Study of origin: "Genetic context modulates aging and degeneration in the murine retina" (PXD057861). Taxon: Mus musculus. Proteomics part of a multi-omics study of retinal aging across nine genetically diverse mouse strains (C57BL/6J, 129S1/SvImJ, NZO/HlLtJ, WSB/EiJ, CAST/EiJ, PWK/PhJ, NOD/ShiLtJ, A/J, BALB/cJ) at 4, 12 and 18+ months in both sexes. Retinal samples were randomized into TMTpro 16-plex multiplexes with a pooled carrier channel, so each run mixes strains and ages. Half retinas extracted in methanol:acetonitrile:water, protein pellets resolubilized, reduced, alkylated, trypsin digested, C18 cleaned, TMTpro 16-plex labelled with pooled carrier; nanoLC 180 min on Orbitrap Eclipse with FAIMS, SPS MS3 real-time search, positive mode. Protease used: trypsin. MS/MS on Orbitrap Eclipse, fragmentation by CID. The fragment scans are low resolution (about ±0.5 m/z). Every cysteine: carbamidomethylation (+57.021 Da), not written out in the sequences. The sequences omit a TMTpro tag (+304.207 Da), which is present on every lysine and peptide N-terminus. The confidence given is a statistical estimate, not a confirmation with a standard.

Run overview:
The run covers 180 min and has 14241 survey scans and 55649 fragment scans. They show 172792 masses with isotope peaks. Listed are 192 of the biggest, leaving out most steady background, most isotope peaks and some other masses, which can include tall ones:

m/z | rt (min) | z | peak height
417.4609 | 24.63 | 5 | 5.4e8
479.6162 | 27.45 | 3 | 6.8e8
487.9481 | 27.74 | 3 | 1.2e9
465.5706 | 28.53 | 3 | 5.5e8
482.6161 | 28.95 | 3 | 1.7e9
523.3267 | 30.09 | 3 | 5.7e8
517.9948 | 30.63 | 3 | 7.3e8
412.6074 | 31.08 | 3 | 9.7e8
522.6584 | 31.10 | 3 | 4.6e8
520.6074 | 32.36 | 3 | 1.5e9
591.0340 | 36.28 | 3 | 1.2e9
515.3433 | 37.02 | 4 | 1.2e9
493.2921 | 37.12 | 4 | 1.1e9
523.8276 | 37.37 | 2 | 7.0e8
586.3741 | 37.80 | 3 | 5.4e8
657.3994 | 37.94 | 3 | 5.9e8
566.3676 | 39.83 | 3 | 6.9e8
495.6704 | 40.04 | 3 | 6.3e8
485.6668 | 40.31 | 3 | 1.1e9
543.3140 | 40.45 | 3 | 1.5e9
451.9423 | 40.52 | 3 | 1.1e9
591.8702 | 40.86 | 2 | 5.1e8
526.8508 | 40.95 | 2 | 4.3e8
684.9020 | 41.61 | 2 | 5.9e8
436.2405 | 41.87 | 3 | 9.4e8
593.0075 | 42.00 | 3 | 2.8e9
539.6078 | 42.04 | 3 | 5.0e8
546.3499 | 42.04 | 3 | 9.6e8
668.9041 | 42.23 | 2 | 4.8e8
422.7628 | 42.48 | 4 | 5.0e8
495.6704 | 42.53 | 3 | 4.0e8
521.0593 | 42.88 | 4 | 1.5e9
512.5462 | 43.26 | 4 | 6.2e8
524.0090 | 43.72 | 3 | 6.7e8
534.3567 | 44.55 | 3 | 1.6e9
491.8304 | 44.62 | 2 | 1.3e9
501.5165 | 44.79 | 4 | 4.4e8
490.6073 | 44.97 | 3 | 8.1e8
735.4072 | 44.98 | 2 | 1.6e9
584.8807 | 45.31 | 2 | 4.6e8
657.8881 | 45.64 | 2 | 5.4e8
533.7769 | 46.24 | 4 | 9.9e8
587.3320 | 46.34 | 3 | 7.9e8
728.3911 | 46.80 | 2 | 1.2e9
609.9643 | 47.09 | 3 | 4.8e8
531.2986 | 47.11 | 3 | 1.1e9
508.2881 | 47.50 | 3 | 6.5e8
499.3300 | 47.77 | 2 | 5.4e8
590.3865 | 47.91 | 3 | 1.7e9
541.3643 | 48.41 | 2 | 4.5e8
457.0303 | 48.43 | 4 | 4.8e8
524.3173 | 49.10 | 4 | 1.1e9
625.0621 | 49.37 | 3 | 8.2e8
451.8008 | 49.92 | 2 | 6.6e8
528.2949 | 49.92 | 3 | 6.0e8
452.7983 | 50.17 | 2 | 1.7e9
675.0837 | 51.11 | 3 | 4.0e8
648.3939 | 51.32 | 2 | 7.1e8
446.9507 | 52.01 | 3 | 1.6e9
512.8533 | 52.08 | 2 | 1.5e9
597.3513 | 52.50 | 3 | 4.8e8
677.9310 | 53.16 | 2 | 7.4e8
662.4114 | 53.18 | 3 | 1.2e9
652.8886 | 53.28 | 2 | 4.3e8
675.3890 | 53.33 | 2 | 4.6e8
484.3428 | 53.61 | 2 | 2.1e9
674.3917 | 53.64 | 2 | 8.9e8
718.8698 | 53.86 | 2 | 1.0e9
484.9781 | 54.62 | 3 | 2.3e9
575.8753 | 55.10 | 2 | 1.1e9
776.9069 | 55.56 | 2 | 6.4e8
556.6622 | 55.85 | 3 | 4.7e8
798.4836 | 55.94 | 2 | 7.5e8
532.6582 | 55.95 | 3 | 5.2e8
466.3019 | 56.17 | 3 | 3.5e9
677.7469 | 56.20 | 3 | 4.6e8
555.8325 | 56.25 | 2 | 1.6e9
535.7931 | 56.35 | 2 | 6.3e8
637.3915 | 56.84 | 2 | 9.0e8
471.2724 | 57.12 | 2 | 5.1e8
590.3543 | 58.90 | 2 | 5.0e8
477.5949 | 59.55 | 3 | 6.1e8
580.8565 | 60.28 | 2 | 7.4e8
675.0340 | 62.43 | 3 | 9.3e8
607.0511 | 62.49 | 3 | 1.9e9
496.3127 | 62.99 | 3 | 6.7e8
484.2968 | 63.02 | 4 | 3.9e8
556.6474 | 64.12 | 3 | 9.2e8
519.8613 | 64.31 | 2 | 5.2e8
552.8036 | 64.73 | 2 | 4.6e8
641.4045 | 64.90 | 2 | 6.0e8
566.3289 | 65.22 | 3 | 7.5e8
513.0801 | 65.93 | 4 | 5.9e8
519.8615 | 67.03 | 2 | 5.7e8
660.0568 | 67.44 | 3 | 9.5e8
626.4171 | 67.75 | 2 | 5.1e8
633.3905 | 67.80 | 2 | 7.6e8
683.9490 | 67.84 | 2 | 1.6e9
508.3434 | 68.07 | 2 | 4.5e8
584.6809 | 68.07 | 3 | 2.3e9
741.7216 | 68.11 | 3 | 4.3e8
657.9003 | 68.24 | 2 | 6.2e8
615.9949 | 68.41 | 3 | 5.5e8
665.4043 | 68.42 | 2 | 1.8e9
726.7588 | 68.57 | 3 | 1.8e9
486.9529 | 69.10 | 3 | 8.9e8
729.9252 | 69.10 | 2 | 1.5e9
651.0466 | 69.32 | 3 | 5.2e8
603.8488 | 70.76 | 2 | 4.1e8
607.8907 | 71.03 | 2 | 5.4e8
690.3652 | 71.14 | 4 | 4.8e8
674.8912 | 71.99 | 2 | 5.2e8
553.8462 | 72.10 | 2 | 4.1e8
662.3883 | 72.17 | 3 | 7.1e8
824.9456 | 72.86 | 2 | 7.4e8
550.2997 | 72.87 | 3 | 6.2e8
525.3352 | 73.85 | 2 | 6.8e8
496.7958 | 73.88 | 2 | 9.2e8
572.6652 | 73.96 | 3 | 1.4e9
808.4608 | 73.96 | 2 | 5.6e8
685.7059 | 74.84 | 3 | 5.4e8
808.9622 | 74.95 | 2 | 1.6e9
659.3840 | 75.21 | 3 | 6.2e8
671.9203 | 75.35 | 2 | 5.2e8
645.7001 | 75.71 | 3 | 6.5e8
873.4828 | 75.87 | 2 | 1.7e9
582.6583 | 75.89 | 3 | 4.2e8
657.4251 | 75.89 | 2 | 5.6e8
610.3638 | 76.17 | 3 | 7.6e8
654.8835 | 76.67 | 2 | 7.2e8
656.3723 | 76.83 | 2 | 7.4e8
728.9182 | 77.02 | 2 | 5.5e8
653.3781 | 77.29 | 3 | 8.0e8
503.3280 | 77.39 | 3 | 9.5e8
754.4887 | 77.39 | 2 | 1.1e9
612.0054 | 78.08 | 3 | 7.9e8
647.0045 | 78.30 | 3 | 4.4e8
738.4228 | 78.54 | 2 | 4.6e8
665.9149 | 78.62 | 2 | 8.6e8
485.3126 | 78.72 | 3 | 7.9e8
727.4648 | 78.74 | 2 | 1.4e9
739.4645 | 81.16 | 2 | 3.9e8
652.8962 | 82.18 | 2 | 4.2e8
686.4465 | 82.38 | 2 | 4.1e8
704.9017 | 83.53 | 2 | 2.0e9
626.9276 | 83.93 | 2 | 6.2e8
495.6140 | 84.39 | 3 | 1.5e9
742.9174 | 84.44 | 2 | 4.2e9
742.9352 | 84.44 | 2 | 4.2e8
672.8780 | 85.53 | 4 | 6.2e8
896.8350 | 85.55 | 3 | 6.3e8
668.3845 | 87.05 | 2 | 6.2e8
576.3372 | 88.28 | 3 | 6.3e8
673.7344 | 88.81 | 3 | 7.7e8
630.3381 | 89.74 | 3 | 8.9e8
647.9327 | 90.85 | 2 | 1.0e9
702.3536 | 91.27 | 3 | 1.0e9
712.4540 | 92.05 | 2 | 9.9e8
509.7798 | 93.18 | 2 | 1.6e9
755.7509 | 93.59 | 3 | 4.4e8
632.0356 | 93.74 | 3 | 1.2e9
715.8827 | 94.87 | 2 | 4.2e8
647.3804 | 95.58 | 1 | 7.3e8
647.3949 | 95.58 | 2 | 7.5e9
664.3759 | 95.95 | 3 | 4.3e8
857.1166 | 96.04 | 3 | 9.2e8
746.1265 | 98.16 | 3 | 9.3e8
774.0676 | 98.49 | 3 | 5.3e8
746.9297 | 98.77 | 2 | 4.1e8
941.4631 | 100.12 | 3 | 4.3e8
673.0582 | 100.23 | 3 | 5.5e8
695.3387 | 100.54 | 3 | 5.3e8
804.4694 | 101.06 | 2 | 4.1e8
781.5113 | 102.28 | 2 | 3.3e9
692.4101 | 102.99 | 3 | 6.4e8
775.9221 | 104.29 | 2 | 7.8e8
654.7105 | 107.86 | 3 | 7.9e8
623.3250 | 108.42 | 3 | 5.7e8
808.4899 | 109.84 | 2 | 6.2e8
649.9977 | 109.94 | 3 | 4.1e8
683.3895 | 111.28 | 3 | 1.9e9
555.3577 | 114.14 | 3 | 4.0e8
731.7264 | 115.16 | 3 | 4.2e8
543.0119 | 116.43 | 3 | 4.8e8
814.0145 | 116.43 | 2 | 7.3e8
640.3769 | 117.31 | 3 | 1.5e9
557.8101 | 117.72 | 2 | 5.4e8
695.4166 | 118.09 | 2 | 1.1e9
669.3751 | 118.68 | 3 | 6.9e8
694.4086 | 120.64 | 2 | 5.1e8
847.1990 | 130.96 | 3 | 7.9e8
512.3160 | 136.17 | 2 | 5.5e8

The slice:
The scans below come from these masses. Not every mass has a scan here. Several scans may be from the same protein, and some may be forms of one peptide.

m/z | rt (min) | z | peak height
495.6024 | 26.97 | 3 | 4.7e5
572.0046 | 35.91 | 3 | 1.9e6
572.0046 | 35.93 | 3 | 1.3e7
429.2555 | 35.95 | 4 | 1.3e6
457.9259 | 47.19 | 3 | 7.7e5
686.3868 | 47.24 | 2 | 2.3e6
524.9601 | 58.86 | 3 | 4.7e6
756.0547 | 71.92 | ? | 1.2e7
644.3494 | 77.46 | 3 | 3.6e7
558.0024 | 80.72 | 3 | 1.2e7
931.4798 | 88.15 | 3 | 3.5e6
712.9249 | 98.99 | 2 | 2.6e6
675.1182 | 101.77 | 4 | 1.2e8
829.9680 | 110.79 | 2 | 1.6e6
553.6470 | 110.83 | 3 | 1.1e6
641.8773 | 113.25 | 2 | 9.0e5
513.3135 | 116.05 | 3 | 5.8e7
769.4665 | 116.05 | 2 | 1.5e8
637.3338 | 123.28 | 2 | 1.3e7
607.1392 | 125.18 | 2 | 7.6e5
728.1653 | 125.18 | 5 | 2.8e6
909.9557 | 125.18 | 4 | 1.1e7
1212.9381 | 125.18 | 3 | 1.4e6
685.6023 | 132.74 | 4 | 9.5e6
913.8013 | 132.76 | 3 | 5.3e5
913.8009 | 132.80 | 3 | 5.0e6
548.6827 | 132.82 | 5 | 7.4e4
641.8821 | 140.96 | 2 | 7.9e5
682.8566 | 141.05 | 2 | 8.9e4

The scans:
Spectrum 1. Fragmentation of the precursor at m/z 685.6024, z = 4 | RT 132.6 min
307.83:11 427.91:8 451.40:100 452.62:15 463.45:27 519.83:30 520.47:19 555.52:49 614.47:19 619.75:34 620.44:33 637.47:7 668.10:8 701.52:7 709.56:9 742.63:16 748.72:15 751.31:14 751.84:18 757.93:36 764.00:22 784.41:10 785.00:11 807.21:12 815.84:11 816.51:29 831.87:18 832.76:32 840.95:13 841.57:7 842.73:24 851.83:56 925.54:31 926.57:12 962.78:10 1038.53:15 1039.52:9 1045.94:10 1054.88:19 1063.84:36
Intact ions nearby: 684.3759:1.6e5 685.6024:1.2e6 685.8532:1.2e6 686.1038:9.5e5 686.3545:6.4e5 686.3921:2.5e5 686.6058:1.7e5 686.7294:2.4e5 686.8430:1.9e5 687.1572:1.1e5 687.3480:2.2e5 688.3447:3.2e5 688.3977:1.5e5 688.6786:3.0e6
Sequence: TAFDDAIAELDTLNEDSYK
Confidence: almost certain
Protein: 14-3-3 protein gamma (Ywhag, P61982)
Labelled peaks:
307.83 11 y2++
427.91 8 b5++
451.40 100 y1
452.62 15 unknown
463.45 27 b6++
519.83 30 b7++
520.47 19 unknown
555.52 49 b8++
614.47 19 y2
619.75 34 b9++
620.44 33 unknown
637.47 7 y8++
668.10 8 unknown
701.52 7 y3
709.56 9 unknown
742.63 16 y10-H2O++
748.72 15 unknown
751.31 14 unknown
751.84 18 y10++
757.93 36 unknown
764.00 22 unknown
784.41 10 b12++
785.00 11 unknown
807.21 12 y11-H2O++
815.84 11 y11++
816.51 29 y4
831.87 18 unknown
832.76 32 unknown
840.95 13 b13++
841.57 7 unknown
842.73 24 y12-H2O++
851.83 56 y12++
925.54 31 b6
926.57 12 b6 13C
962.78 10 b15++
1038.53 15 b7
1039.52 9 b7 13C
1045.94 10 unknown
1054.88 19 unknown
1063.84 36 b17++

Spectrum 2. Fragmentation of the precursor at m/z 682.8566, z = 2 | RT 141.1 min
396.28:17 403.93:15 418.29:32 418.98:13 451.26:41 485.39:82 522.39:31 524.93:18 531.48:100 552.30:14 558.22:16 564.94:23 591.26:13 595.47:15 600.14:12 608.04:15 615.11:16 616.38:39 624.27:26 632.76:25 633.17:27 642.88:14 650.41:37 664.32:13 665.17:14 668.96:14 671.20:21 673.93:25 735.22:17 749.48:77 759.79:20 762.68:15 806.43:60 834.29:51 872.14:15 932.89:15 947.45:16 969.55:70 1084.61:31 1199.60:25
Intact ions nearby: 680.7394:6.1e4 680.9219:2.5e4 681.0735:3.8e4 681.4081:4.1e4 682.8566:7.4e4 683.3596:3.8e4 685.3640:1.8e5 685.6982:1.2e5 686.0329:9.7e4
Sequence: LLFAGYDDF
Confidence: almost certain
Protein: Guanine nucleotide-binding protein G(I)/G(S)/G(T) subunit beta-3 (Gnb3, Q61011)
Labelled peaks:
396.28 17 y3
403.93 15 unknown
418.29 32 b1
418.98 13 unknown
451.26 41 unknown
485.39 82 unknown
522.39 31 unknown
524.93 18 unknown
531.48 100 b2
552.30 14 unknown
558.22 16 unknown
564.94 23 unknown
591.26 13 unknown
595.47 15 unknown
600.14 12 unknown
608.04 15 unknown
615.11 16 unknown
616.38 39 y5
624.27 26 unknown
632.76 25 unknown
633.17 27 unknown
642.88 14 unknown
650.41 37 a3
664.32 13 unknown
665.17 14 unknown
668.96 14 unknown
671.20 21 unknown
673.93 25 prec-H2O++
735.22 17 unknown
749.48 77 b4
759.79 20 unknown
762.68 15 unknown
806.43 60 b5
834.29 51 y7
872.14 15 unknown
932.89 15 unknown
947.45 16 y8
969.55 70 b6
1084.61 31 b7
1199.60 25 b8

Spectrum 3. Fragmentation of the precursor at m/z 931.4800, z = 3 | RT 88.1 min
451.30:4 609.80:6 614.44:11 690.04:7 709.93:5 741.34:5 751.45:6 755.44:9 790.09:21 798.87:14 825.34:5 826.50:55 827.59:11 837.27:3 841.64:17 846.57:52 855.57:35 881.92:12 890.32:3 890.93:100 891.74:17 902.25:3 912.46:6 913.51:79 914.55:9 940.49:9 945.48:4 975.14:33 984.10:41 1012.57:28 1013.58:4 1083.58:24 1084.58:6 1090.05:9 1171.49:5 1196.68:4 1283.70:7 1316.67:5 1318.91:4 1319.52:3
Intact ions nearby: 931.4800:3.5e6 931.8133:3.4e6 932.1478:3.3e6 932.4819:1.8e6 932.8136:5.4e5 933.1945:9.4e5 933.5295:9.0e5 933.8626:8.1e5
Sequence: TVFVGHTGDCMSLAVSPDYK
Confidence: almost certain
Protein: Guanine nucleotide-binding protein G(I)/G(S)/G(T) subunit beta-3 (Gnb3, Q61011)
Labelled peaks:
451.30 4 y1
609.80 6 b9++
614.44 11 y2
690.04 7 b10++
709.93 5 unknown
741.34 5 unknown
751.45 6 b4
755.44 9 b11++
790.09 21 b12-H2O++
798.87 14 b12++
825.34 5 unknown
826.50 55 y4
827.59 11 y4 13C
837.27 3 unknown
841.64 17 unknown
846.57 52 b13-H2O++
855.57 35 b13++
881.92 12 b14-H2O++
890.32 3 unknown
890.93 100 b14++
891.74 17 unknown
902.25 3 unknown
912.46 6 unknown
913.51 79 y5
914.55 9 y5 13C
940.49 9 b15++
945.48 4 b6
975.14 33 b16-H2O++
984.10 41 b16++
1012.57 28 y6
1013.58 4 y6 13C
1083.58 24 y7
1084.58 6 y7 13C
1090.05 9 b18++
1171.49 5 b19++
1196.68 4 y8
1283.70 7 y9
1316.67 5 unknown
1318.91 4 unknown
1319.52 3 unknown

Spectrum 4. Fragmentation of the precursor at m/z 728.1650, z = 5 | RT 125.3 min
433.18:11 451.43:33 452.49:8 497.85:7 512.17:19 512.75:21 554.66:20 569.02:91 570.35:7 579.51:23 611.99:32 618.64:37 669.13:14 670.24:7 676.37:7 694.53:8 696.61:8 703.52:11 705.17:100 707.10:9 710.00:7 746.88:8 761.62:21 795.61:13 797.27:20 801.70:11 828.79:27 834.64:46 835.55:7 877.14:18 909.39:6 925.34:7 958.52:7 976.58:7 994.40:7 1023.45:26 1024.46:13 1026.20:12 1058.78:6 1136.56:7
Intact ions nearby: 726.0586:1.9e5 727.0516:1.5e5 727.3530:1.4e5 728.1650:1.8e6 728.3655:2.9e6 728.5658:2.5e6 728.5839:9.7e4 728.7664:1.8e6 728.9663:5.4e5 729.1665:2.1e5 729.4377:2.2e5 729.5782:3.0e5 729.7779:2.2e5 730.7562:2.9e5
Sequence: FLDDNNIVTSSGDTTCALWDIETGQQK
Confidence: almost certain
Protein: Guanine nucleotide-binding protein G(I)/G(S)/G(T) subunit beta-3 (Gnb3, Q61011)
Labelled peaks:
433.18 11 unknown
451.43 33 y1
452.49 8 unknown
497.85 7 y6++
512.17 19 unknown
512.75 21 unknown
554.66 20 y7++
569.02 91 b7++
570.35 7 unknown
579.51 23 y2
611.99 32 y8++
618.64 37 b8++
669.13 14 b9++
670.24 7 unknown
676.37 7 unknown
694.53 8 unknown
696.61 8 unknown
703.52 11 unknown
705.17 100 y9++
707.10 9 unknown
710.00 7 unknown
746.88 8 unknown
761.62 21 y10++
795.61 13 b4
797.27 20 y11++
801.70 11 unknown
828.79 27 unknown
834.64 46 unknown
835.55 7 unknown
877.14 18 y12++
909.39 6 b5
925.34 7 unknown
958.52 7 unknown
976.58 7 y6-H2O
994.40 7 unknown
1023.45 26 b6 or b16++
1024.46 13 unknown
1026.20 12 unknown
1058.78 6 b17++
1136.56 7 b7

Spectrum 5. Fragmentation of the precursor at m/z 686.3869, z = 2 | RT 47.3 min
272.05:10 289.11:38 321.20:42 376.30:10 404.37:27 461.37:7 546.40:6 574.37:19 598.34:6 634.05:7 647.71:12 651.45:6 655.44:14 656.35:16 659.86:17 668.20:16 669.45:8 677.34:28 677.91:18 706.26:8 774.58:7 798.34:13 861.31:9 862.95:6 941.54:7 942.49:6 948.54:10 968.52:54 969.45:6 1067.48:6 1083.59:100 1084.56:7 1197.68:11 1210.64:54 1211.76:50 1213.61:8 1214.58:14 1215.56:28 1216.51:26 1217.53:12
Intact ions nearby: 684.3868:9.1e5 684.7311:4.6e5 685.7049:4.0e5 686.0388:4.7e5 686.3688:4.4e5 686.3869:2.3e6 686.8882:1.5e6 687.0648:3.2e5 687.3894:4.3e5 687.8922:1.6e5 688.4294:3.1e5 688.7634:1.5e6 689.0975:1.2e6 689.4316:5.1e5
Sequence: VGILSGHDNR
Confidence: almost certain
Protein: Guanine nucleotide-binding protein G(I)/G(S)/G(T) subunit beta-3 (Gnb3, Q61011)
Labelled peaks:
272.05 10 y2-NH3
289.11 38 y2
321.20 42 unknown
376.30 10 a1
404.37 27 b1 or y3
461.37 7 b2
546.40 6 a3
574.37 19 b3
598.34 6 y5
634.05 7 unknown
647.71 12 unknown
651.45 6 unknown
655.44 14 unknown
656.35 16 unknown
659.86 17 unknown
668.20 16 y6-NH3
669.45 8 unknown
677.34 28 prec-H2O++
677.91 18 unknown
706.26 8 unknown
774.58 7 b5
798.34 13 y7
861.31 9 unknown
862.95 6 unknown
941.54 7 unknown
942.49 6 unknown
948.54 10 unknown
968.52 54 y9
969.45 6 y9 13C
1067.48 6 unknown
1083.59 100 b8
1084.56 7 b8 13C
1197.68 11 b9
1210.64 54 unknown
1211.76 50 unknown
1213.61 8 unknown
1214.58 14 unknown
1215.56 28 unknown
1216.51 26 unknown
1217.53 12 unknown

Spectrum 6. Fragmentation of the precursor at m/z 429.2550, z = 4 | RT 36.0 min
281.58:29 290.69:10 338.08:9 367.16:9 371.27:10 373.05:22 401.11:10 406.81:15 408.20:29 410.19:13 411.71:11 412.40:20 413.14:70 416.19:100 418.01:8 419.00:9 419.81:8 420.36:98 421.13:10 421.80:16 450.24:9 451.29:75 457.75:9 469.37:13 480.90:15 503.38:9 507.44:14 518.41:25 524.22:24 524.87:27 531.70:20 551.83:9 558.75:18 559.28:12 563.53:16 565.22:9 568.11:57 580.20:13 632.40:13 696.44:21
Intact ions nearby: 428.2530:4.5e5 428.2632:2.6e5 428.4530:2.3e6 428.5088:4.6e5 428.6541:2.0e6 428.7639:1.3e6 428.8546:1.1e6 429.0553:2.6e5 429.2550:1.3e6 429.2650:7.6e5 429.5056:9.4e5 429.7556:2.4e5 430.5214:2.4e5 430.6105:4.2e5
Sequence: RATVVESSEK
Confidence: highly likely
Protein: 14-3-3 protein gamma (Ywhag, P61982)
Labelled peaks:
281.58 29 unknown
290.69 10 unknown
338.08 9 unknown
367.16 9 unknown
371.27 10 unknown
373.05 22 unknown
401.11 10 unknown
406.81 15 unknown
408.20 29 unknown
410.19 13 unknown
411.71 11 unknown
412.40 20 unknown
413.14 70 unknown
416.19 100 b5++
418.01 8 unknown
419.00 9 unknown
419.81 8 unknown
420.36 98 unknown
421.13 10 unknown
421.80 16 unknown
450.24 9 unknown
451.29 75 y1
457.75 9 unknown
469.37 13 unknown
480.90 15 b6++
503.38 9 unknown
507.44 14 unknown
518.41 25 unknown
524.22 24 b7++
524.87 27 unknown
531.70 20 unknown
551.83 9 unknown
558.75 18 unknown
559.28 12 unknown
563.53 16 unknown
565.22 9 unknown
568.11 57 b8++
580.20 13 y2
632.40 13 b9++
696.44 21 unknown

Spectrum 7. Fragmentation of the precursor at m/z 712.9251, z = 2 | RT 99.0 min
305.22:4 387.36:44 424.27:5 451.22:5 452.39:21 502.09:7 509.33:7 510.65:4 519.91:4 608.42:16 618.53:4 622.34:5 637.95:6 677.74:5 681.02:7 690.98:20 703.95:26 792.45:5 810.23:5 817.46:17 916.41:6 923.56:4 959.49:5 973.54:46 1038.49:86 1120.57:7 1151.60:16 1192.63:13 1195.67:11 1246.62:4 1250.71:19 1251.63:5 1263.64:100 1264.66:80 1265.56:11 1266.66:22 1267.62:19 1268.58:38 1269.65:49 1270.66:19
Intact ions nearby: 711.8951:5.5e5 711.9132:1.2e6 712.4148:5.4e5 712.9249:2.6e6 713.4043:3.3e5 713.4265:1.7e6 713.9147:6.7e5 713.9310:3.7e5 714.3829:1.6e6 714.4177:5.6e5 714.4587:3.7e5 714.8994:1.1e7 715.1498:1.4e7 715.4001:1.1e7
Sequence: FGVTTLDIVR
Confidence: almost certain
Protein: Malate dehydrogenase, mitochondrial (Mdh2, P08249)
Labelled peaks:
305.22 4 unknown
387.36 44 y3
424.27 5 a1
451.22 5 unknown
452.39 21 b1
502.09 7 y4
509.33 7 b2
510.65 4 unknown
519.91 4 unknown
608.42 16 b3
618.53 4 unknown
622.34 5 unknown
637.95 6 unknown
677.74 5 unknown
681.02 7 unknown
690.98 20 unknown
703.95 26 prec-H2O++
792.45 5 b5-H2O
810.23 5 b5
817.46 17 y7
916.41 6 y8
923.56 4 b6
959.49 5 unknown
973.54 46 y9
1038.49 86 b7
1120.57 7 unknown
1151.60 16 b8
1192.63 13 unknown
1195.67 11 unknown
1246.62 4 unknown
1250.71 19 b9
1251.63 5 b9 13C
1263.64 100 unknown
1264.66 80 unknown
1265.56 11 unknown
1266.66 22 unknown
1267.62 19 unknown
1268.58 38 unknown
1269.65 49 unknown
1270.66 19 unknown

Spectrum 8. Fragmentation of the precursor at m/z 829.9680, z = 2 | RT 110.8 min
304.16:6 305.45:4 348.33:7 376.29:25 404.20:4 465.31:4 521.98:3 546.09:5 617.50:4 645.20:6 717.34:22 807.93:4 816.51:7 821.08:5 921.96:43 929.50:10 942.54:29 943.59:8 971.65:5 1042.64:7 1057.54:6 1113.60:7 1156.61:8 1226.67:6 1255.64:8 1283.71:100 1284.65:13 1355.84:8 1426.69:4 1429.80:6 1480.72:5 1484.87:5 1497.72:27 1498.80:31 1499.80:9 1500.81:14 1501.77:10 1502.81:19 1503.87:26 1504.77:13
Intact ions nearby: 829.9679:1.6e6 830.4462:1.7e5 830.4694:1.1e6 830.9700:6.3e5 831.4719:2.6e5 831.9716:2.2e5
Sequence: APEDVILALEER
Confidence: almost certain
Protein: RNA N(6)-adenosine-methyltransferase METTL16 (Mettl16, Q9CQG2)
Labelled peaks:
304.16 6 y2
305.45 4 unknown
348.33 7 a1
376.29 25 b1
404.20 4 unknown
465.31 4 unknown
521.98 3 unknown
546.09 5 unknown
617.50 4 y5
645.20 6 unknown
717.34 22 b4
807.93 4 unknown
816.51 7 b5
821.08 5 prec-H2O++
921.96 43 unknown
929.50 10 b6
942.54 29 y8
943.59 8 y8 13C
971.65 5 unknown
1042.64 7 b7
1057.54 6 y9
1113.60 7 b8
1156.61 8 unknown
1226.67 6 b9
1255.64 8 unknown
1283.71 100 y11
1284.65 13 y11 13C
1355.84 8 b10
1426.69 4 unknown
1429.80 6 unknown
1480.72 5 unknown
1484.87 5 b11
1497.72 27 unknown
1498.80 31 unknown
1499.80 9 unknown
1500.81 14 unknown
1501.77 10 unknown
1502.81 19 unknown
1503.87 26 unknown
1504.77 13 unknown

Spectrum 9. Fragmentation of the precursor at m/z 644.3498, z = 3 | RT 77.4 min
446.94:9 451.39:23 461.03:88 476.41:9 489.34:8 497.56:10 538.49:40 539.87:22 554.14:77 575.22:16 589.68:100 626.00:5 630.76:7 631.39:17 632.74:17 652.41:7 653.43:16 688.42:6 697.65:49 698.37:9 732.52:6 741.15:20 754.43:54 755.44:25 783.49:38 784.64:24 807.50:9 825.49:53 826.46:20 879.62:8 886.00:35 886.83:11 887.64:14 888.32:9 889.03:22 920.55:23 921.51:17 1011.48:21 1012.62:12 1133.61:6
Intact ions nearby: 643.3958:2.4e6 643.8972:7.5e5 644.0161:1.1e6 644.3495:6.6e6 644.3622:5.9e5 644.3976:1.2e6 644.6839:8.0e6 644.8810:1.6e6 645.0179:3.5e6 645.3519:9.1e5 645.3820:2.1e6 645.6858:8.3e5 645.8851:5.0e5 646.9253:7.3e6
Sequence: IYAMHWATDSK
Confidence: almost certain
Protein: Guanine nucleotide-binding protein G(I)/G(S)/G(T) subunit beta-3 (Gnb3, Q61011)
Labelled peaks:
446.94 9 unknown
451.39 23 y1
461.03 88 b5++
476.41 9 unknown
489.34 8 unknown
497.56 10 unknown
538.49 40 y2
539.87 22 unknown
554.14 77 b6++
575.22 16 y7++
589.68 100 b7++
626.00 5 unknown
630.76 7 b8-H2O++
631.39 17 unknown
632.74 17 unknown
652.41 7 b3
653.43 16 y3
688.42 6 b9-H2O++
697.65 49 b9++
698.37 9 unknown
732.52 6 unknown
741.15 20 b10++
754.43 54 y4
755.44 25 y4 13C
783.49 38 b4
784.64 24 b4 13C
807.50 9 y5-H2O
825.49 53 y5
826.46 20 y5 13C
879.62 8 unknown
886.00 35 unknown
886.83 11 unknown
887.64 14 unknown
888.32 9 unknown
889.03 22 unknown
920.55 23 b5
921.51 17 b5 13C
1011.48 21 y6
1012.62 12 y6 13C
1133.61 6 unknown

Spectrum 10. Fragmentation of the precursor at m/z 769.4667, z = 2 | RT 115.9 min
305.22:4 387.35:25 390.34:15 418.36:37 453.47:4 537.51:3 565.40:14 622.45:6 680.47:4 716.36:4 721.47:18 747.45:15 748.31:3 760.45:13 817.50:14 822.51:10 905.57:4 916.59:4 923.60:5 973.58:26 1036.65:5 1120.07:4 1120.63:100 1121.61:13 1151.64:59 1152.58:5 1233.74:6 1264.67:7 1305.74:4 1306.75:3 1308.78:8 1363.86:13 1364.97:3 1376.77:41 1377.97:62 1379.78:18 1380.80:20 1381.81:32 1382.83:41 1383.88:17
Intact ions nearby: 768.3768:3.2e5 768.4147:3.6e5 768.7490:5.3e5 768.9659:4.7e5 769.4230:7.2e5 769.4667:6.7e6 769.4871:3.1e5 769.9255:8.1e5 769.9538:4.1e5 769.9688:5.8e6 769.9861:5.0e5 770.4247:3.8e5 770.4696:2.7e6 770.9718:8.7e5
Compared with scan 7, the neutral mass is about 113.08 Da heavier. Shared peaks include scan 7's y3, y7, y8 and y9. Shifted by that mass: that scan's b1 to 565.40 (b2 here), b2 to 622.45 (b3 here), b3 to 721.47 (b4 here), b5 to 923.60 (b6 here), b6 to 1036.65 (b7 here).
Sequence: IFGVTTLDIVR
Confidence: almost certain
Protein: Malate dehydrogenase, mitochondrial (Mdh2, P08249)
Labelled peaks:
305.22 4 unknown
387.35 25 y3
390.34 15 a1
418.36 37 b1
453.47 4 unknown
537.51 3 a2
565.40 14 b2
622.45 6 b3
680.47 4 unknown
716.36 4 y6
721.47 18 b4
747.45 15 unknown
748.31 3 unknown
760.45 13 prec-H2O++
817.50 14 y7
822.51 10 b5
905.57 4 b6-H2O
916.59 4 y8
923.60 5 b6
973.58 26 y9
1036.65 5 b7
1120.07 4 unknown
1120.63 100 y10
1121.61 13 y10 13C
1151.64 59 b8
1152.58 5 b8 13C
1233.74 6 unknown
1264.67 7 b9
1305.74 4 unknown
1306.75 3 unknown
1308.78 8 unknown
1363.86 13 b10
1364.97 3 b10 13C
1376.77 41 unknown
1377.97 62 unknown
1379.78 18 unknown
1380.80 20 unknown
1381.81 32 unknown
1382.83 41 unknown
1383.88 17 unknown

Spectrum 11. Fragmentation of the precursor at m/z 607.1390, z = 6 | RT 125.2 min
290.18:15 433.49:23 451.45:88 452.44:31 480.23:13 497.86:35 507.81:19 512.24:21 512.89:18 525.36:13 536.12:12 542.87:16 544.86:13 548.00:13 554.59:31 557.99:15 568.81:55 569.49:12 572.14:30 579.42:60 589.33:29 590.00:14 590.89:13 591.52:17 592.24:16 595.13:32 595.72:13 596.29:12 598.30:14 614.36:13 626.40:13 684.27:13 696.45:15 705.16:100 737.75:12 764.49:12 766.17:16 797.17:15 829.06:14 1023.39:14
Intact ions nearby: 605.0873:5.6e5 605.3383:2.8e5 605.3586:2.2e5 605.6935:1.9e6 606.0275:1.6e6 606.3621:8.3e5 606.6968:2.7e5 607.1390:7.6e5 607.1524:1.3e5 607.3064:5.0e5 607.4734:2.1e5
Sequence: FLDDNNIVTSSGDTTCALWDIETGQQK isolated at M+1
Confidence: highly likely
Protein: Guanine nucleotide-binding protein G(I)/G(S)/G(T) subunit beta-3 (Gnb3, Q61011)
Labelled peaks:
290.18 15 unknown
433.49 23 y5++ or y1-H2O
451.45 88 y1
452.44 31 unknown
480.23 13 unknown
497.86 35 y6++
507.81 19 unknown
512.24 21 unknown
512.89 18 unknown
525.36 13 unknown
536.12 12 unknown
542.87 16 unknown
544.86 13 unknown
548.00 13 unknown
554.59 31 y7++
557.99 15 unknown
568.81 55 unknown
569.49 12 unknown
572.14 30 unknown
579.42 60 y2
589.33 29 unknown
590.00 14 unknown
590.89 13 unknown
591.52 17 unknown
592.24 16 unknown
595.13 32 unknown
595.72 13 unknown
596.29 12 unknown
598.30 14 unknown
614.36 13 unknown
626.40 13 unknown
684.27 13 unknown
696.45 15 unknown
705.16 100 y9++
737.75 12 unknown
764.49 12 y4
766.17 16 unknown
797.17 15 y11++
829.06 14 unknown
1023.39 14 b16++ or b6

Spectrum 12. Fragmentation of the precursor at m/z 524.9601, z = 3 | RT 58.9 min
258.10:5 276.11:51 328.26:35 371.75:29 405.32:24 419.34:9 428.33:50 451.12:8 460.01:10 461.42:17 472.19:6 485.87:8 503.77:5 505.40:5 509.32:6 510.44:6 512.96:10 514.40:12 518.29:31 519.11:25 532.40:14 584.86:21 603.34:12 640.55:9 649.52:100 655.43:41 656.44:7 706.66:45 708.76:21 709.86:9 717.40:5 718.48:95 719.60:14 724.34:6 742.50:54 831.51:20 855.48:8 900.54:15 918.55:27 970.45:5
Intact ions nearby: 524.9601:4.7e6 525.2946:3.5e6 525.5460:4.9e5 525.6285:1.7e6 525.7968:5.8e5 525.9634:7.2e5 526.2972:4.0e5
Sequence: GVAADLSHIETR
Confidence: almost certain
Protein: Malate dehydrogenase, mitochondrial (Mdh2, P08249)
Labelled peaks:
258.10 5 y2-H2O
276.11 51 y2
328.26 35 y5++
371.75 29 y6++ or y10+++
405.32 24 y3
419.34 9 y7-H2O++
428.33 50 y7++
451.12 8 unknown
460.01 10 b7++
461.42 17 b2
472.19 6 unknown
485.87 8 y8++
503.77 5 unknown
505.40 5 unknown
509.32 6 unknown
510.44 6 unknown
512.96 10 unknown
514.40 12 b3-H2O
518.29 31 y4
519.11 25 unknown
532.40 14 b3
584.86 21 b9++
603.34 12 b4
640.55 9 b10-H2O++
649.52 100 b10++
655.43 41 y5
656.44 7 y5 13C
706.66 45 unknown
708.76 21 unknown
709.86 9 unknown
717.40 5 unknown
718.48 95 b5
719.60 14 b5 13C
724.34 6 y6-H2O
742.50 54 y6
831.51 20 b6
855.48 8 y7
900.54 15 b7-H2O
918.55 27 b7
970.45 5 y8

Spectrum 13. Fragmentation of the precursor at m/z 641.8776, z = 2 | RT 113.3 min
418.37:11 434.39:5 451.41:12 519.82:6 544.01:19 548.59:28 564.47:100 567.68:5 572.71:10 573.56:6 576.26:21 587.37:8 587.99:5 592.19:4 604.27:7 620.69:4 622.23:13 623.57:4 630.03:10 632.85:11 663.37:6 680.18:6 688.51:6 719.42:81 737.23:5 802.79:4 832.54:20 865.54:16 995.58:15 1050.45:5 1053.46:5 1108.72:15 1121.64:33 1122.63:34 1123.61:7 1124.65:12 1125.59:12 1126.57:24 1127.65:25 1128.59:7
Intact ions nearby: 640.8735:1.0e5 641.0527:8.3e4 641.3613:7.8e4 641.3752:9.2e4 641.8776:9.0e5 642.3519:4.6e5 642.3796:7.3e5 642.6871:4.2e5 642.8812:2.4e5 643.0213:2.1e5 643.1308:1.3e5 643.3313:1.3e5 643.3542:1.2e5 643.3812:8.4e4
Sequence: LWDLYLR
Confidence: almost certain
Protein: Protein polybromo-1 (Pbrm1, Q8BSQ9)
Labelled peaks:
418.37 11 b1
434.39 5 y3-NH3
451.41 12 y3
519.82 6 unknown
544.01 19 unknown
548.59 28 unknown
564.47 100 y4
567.68 5 unknown
572.71 10 unknown
573.56 6 unknown
576.26 21 unknown
587.37 8 b2-NH3
587.99 5 unknown
592.19 4 unknown
604.27 7 unknown
620.69 4 unknown
622.23 13 unknown
623.57 4 unknown
630.03 10 unknown
632.85 11 prec-H2O++
663.37 6 unknown
680.18 6 unknown
688.51 6 unknown
719.42 81 b3
737.23 5 unknown
802.79 4 unknown
832.54 20 b4
865.54 16 y6
995.58 15 b5
1050.45 5 unknown
1053.46 5 unknown
1108.72 15 b6
1121.64 33 unknown
1122.63 34 unknown
1123.61 7 unknown
1124.65 12 unknown
1125.59 12 unknown
1126.57 24 unknown
1127.65 25 unknown
1128.59 7 unknown

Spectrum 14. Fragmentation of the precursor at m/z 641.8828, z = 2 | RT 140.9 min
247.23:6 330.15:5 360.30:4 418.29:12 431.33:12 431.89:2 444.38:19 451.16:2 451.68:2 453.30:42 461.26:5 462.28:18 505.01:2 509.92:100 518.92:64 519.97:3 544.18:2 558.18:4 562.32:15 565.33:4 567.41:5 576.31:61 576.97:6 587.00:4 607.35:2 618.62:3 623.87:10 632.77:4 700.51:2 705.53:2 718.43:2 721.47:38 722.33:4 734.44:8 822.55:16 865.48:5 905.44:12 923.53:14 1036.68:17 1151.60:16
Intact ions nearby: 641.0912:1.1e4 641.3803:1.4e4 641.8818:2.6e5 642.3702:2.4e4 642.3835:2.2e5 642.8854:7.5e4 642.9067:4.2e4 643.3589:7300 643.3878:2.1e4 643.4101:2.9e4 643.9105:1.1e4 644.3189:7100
Relative to scan 10, this peptide measures about 255.17 Da lighter. The peaks in common include that scan's b1, b2, b4, b5, b6, b7 and b8. Moved by the same mass: that scan's y6 to 461.26 (y4 here), y7 to 562.32 (y5 here), y9 to 718.43 (y7 here), y10 to 865.48 (y8 here).
Sequence: IFGVTTLDI
Confidence: almost certain
Protein: Malate dehydrogenase, mitochondrial (Mdh2, P08249)
Labelled peaks:
247.23 6 y2
330.15 5 unknown
360.30 4 y3
418.29 12 b1
431.33 12 unknown
431.89 2 unknown
444.38 19 unknown
451.16 2 unknown
451.68 2 unknown
453.30 42 unknown
461.26 5 y4
462.28 18 unknown
505.01 2 unknown
509.92 100 unknown
518.92 64 unknown
519.97 3 unknown
544.18 2 unknown
558.18 4 unknown
562.32 15 y5
565.33 4 b2
567.41 5 unknown
576.31 61 unknown
576.97 6 unknown
587.00 4 unknown
607.35 2 unknown
618.62 3 unknown
623.87 10 unknown
632.77 4 unknown
700.51 2 y7-H2O
705.53 2 unknown
718.43 2 y7
721.47 38 b4
722.33 4 b4 13C
734.44 8 unknown
822.55 16 b5
865.48 5 y8
905.44 12 b6-H2O
923.53 14 b6
1036.68 17 b7
1151.60 16 b8

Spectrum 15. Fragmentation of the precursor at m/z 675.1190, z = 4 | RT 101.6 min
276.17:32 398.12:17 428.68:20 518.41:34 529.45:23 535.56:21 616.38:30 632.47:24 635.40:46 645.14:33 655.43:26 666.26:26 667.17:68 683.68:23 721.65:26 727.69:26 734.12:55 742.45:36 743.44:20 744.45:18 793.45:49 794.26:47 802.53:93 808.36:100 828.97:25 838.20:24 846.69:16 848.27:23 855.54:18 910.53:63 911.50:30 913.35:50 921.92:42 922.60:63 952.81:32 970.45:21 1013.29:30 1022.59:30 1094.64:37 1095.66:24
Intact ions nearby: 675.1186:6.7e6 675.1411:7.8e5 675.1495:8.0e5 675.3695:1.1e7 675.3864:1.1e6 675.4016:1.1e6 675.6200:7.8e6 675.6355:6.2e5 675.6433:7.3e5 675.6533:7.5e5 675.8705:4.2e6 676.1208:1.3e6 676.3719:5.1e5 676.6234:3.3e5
Against scan 12, this peptide measures about 1124.59 Da heavier. Recurring here: scan 12's y2, y4, y5, y6, y7 and y8.
Sequence: LTLYDIAHTPGVAADLSHIETR
Confidence: almost certain
Protein: Malate dehydrogenase, mitochondrial (Mdh2, P08249)
Labelled peaks:
276.17 32 y2
398.12 17 unknown
428.68 20 unknown
518.41 34 y4
529.45 23 unknown
535.56 21 y15+++
616.38 30 b8++
632.47 24 b3
635.40 46 unknown
645.14 33 unknown
655.43 26 y5
666.26 26 unknown
667.17 68 b9++
683.68 23 y13++ or y19-H2O+++
721.65 26 unknown
727.69 26 unknown
734.12 55 y14++
742.45 36 y6
743.44 20 y6 13C
744.45 18 unknown
793.45 49 b12++
794.26 47 unknown
802.53 93 y15++
808.36 100 b20+++
828.97 25 b13++ or y16-H2O++
838.20 24 y16++
846.69 16 unknown
848.27 23 unknown
855.54 18 y7
910.53 63 b5
911.50 30 b5 13C
913.35 50 unknown
921.92 42 b15++
922.60 63 unknown
952.81 32 unknown
970.45 21 y8
1013.29 30 b17-H2O++
1022.59 30 unknown
1094.64 37 b7
1095.66 24 b7 13C

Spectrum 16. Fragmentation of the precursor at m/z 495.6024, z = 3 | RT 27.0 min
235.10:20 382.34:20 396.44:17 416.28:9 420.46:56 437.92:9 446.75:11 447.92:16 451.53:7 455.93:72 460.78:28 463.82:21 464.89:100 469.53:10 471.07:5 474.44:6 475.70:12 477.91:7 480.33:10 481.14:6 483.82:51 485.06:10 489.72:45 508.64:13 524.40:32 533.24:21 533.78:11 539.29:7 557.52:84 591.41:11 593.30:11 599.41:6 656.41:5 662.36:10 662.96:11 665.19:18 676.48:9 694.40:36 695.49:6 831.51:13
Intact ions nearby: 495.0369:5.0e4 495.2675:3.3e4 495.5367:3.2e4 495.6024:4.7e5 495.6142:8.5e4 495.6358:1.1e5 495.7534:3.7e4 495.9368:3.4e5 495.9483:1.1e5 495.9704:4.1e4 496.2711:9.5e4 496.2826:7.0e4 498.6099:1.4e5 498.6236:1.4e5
Sequence: DHPHTAAYLR
Confidence: almost certain
Protein: Putative peptidyl-tRNA hydrolase PTRHD1 (Ptrhd1, D3Z4S3)
Labelled peaks:
235.10 20 unknown
382.34 20 unknown
396.44 17 b4++
416.28 9 y7++
420.46 56 b1
437.92 9 b5-H2O++ or b9+++
446.75 11 b5++
447.92 16 unknown
451.53 7 y3
455.93 72 unknown
460.78 28 unknown
463.82 21 unknown
464.89 100 y8++
469.53 10 unknown
471.07 5 unknown
474.44 6 unknown
475.70 12 unknown
477.91 7 unknown
480.33 10 unknown
481.14 6 unknown
483.82 51 unknown
485.06 10 unknown
489.72 45 prec-H2O+++
508.64 13 unknown
524.40 32 unknown
533.24 21 y9++
533.78 11 unknown
539.29 7 b2-H2O
557.52 84 b2
591.41 11 unknown
593.30 11 y5
599.41 6 b8++
656.41 5 unknown
662.36 10 unknown
662.96 11 unknown
665.19 18 unknown
676.48 9 unknown
694.40 36 y6
695.49 6 y6 13C
831.51 13 y7

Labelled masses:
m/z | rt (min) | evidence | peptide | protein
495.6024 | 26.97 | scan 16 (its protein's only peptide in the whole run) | DHPHTAAYLR | Ptrhd1 (rests on one peptide)
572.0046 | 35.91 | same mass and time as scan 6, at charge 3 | RATVVESSEK | Ywhag
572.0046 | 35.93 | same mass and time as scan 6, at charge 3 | RATVVESSEK | Ywhag
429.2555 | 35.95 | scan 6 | RATVVESSEK | Ywhag
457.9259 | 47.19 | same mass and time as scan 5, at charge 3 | VGILSGHDNR | Gnb3
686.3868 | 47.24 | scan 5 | VGILSGHDNR | Gnb3
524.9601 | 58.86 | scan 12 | GVAADLSHIETR | Mdh2
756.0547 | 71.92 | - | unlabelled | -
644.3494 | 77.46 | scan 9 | IYAMHWATDSK | Gnb3
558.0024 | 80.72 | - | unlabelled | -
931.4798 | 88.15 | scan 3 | TVFVGHTGDCMSLAVSPDYK | Gnb3
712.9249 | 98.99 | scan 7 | FGVTTLDIVR | Mdh2
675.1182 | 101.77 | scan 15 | LTLYDIAHTPGVAADLSHIETR | Mdh2
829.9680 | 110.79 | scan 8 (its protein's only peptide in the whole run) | APEDVILALEER | Mettl16 (rests on one peptide)
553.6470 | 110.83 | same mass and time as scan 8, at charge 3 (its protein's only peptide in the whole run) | APEDVILALEER | Mettl16 (rests on one peptide)
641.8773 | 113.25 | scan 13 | LWDLYLR | Pbrm1
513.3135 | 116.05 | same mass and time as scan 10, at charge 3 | IFGVTTLDIVR | Mdh2
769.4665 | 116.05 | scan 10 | IFGVTTLDIVR | Mdh2
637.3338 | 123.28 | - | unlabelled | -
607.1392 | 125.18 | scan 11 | FLDDNNIVTSSGDTTCALWDIETGQQK isolated at M+1 | Gnb3
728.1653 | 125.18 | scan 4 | FLDDNNIVTSSGDTTCALWDIETGQQK | Gnb3
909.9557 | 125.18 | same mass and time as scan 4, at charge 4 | FLDDNNIVTSSGDTTCALWDIETGQQK | Gnb3
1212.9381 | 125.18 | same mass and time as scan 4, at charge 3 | FLDDNNIVTSSGDTTCALWDIETGQQK | Gnb3
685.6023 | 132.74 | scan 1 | TAFDDAIAELDTLNEDSYK | Ywhag
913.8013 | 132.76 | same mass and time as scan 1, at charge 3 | TAFDDAIAELDTLNEDSYK | Ywhag
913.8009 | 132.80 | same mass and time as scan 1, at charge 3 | TAFDDAIAELDTLNEDSYK | Ywhag
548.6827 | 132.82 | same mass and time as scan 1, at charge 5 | TAFDDAIAELDTLNEDSYK | Ywhag
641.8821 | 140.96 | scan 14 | IFGVTTLDI | Mdh2
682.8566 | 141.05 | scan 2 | LLFAGYDDF | Gnb3

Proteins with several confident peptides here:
- Scans 1 and 6: 2 peptides of 14-3-3 protein gamma (Ywhag, P61982). These scans cover residues 143-152 and 199-217 of its 247 residues.
- Scans 2, 3, 4, 5, 9 and 11: 5 peptides of Guanine nucleotide-binding protein G(I)/G(S)/G(T) subunit beta-3 (Gnb3, Q61011). These scans cover residues 58-68, 151-197, 284-292 and 305-314 of its 340 residues.
- Scans 7, 10, 12, 14 and 15: 5 peptides of Malate dehydrogenase, mitochondrial (Mdh2, P08249). These scans cover residues 53-74 and 166-176 of its 338 residues.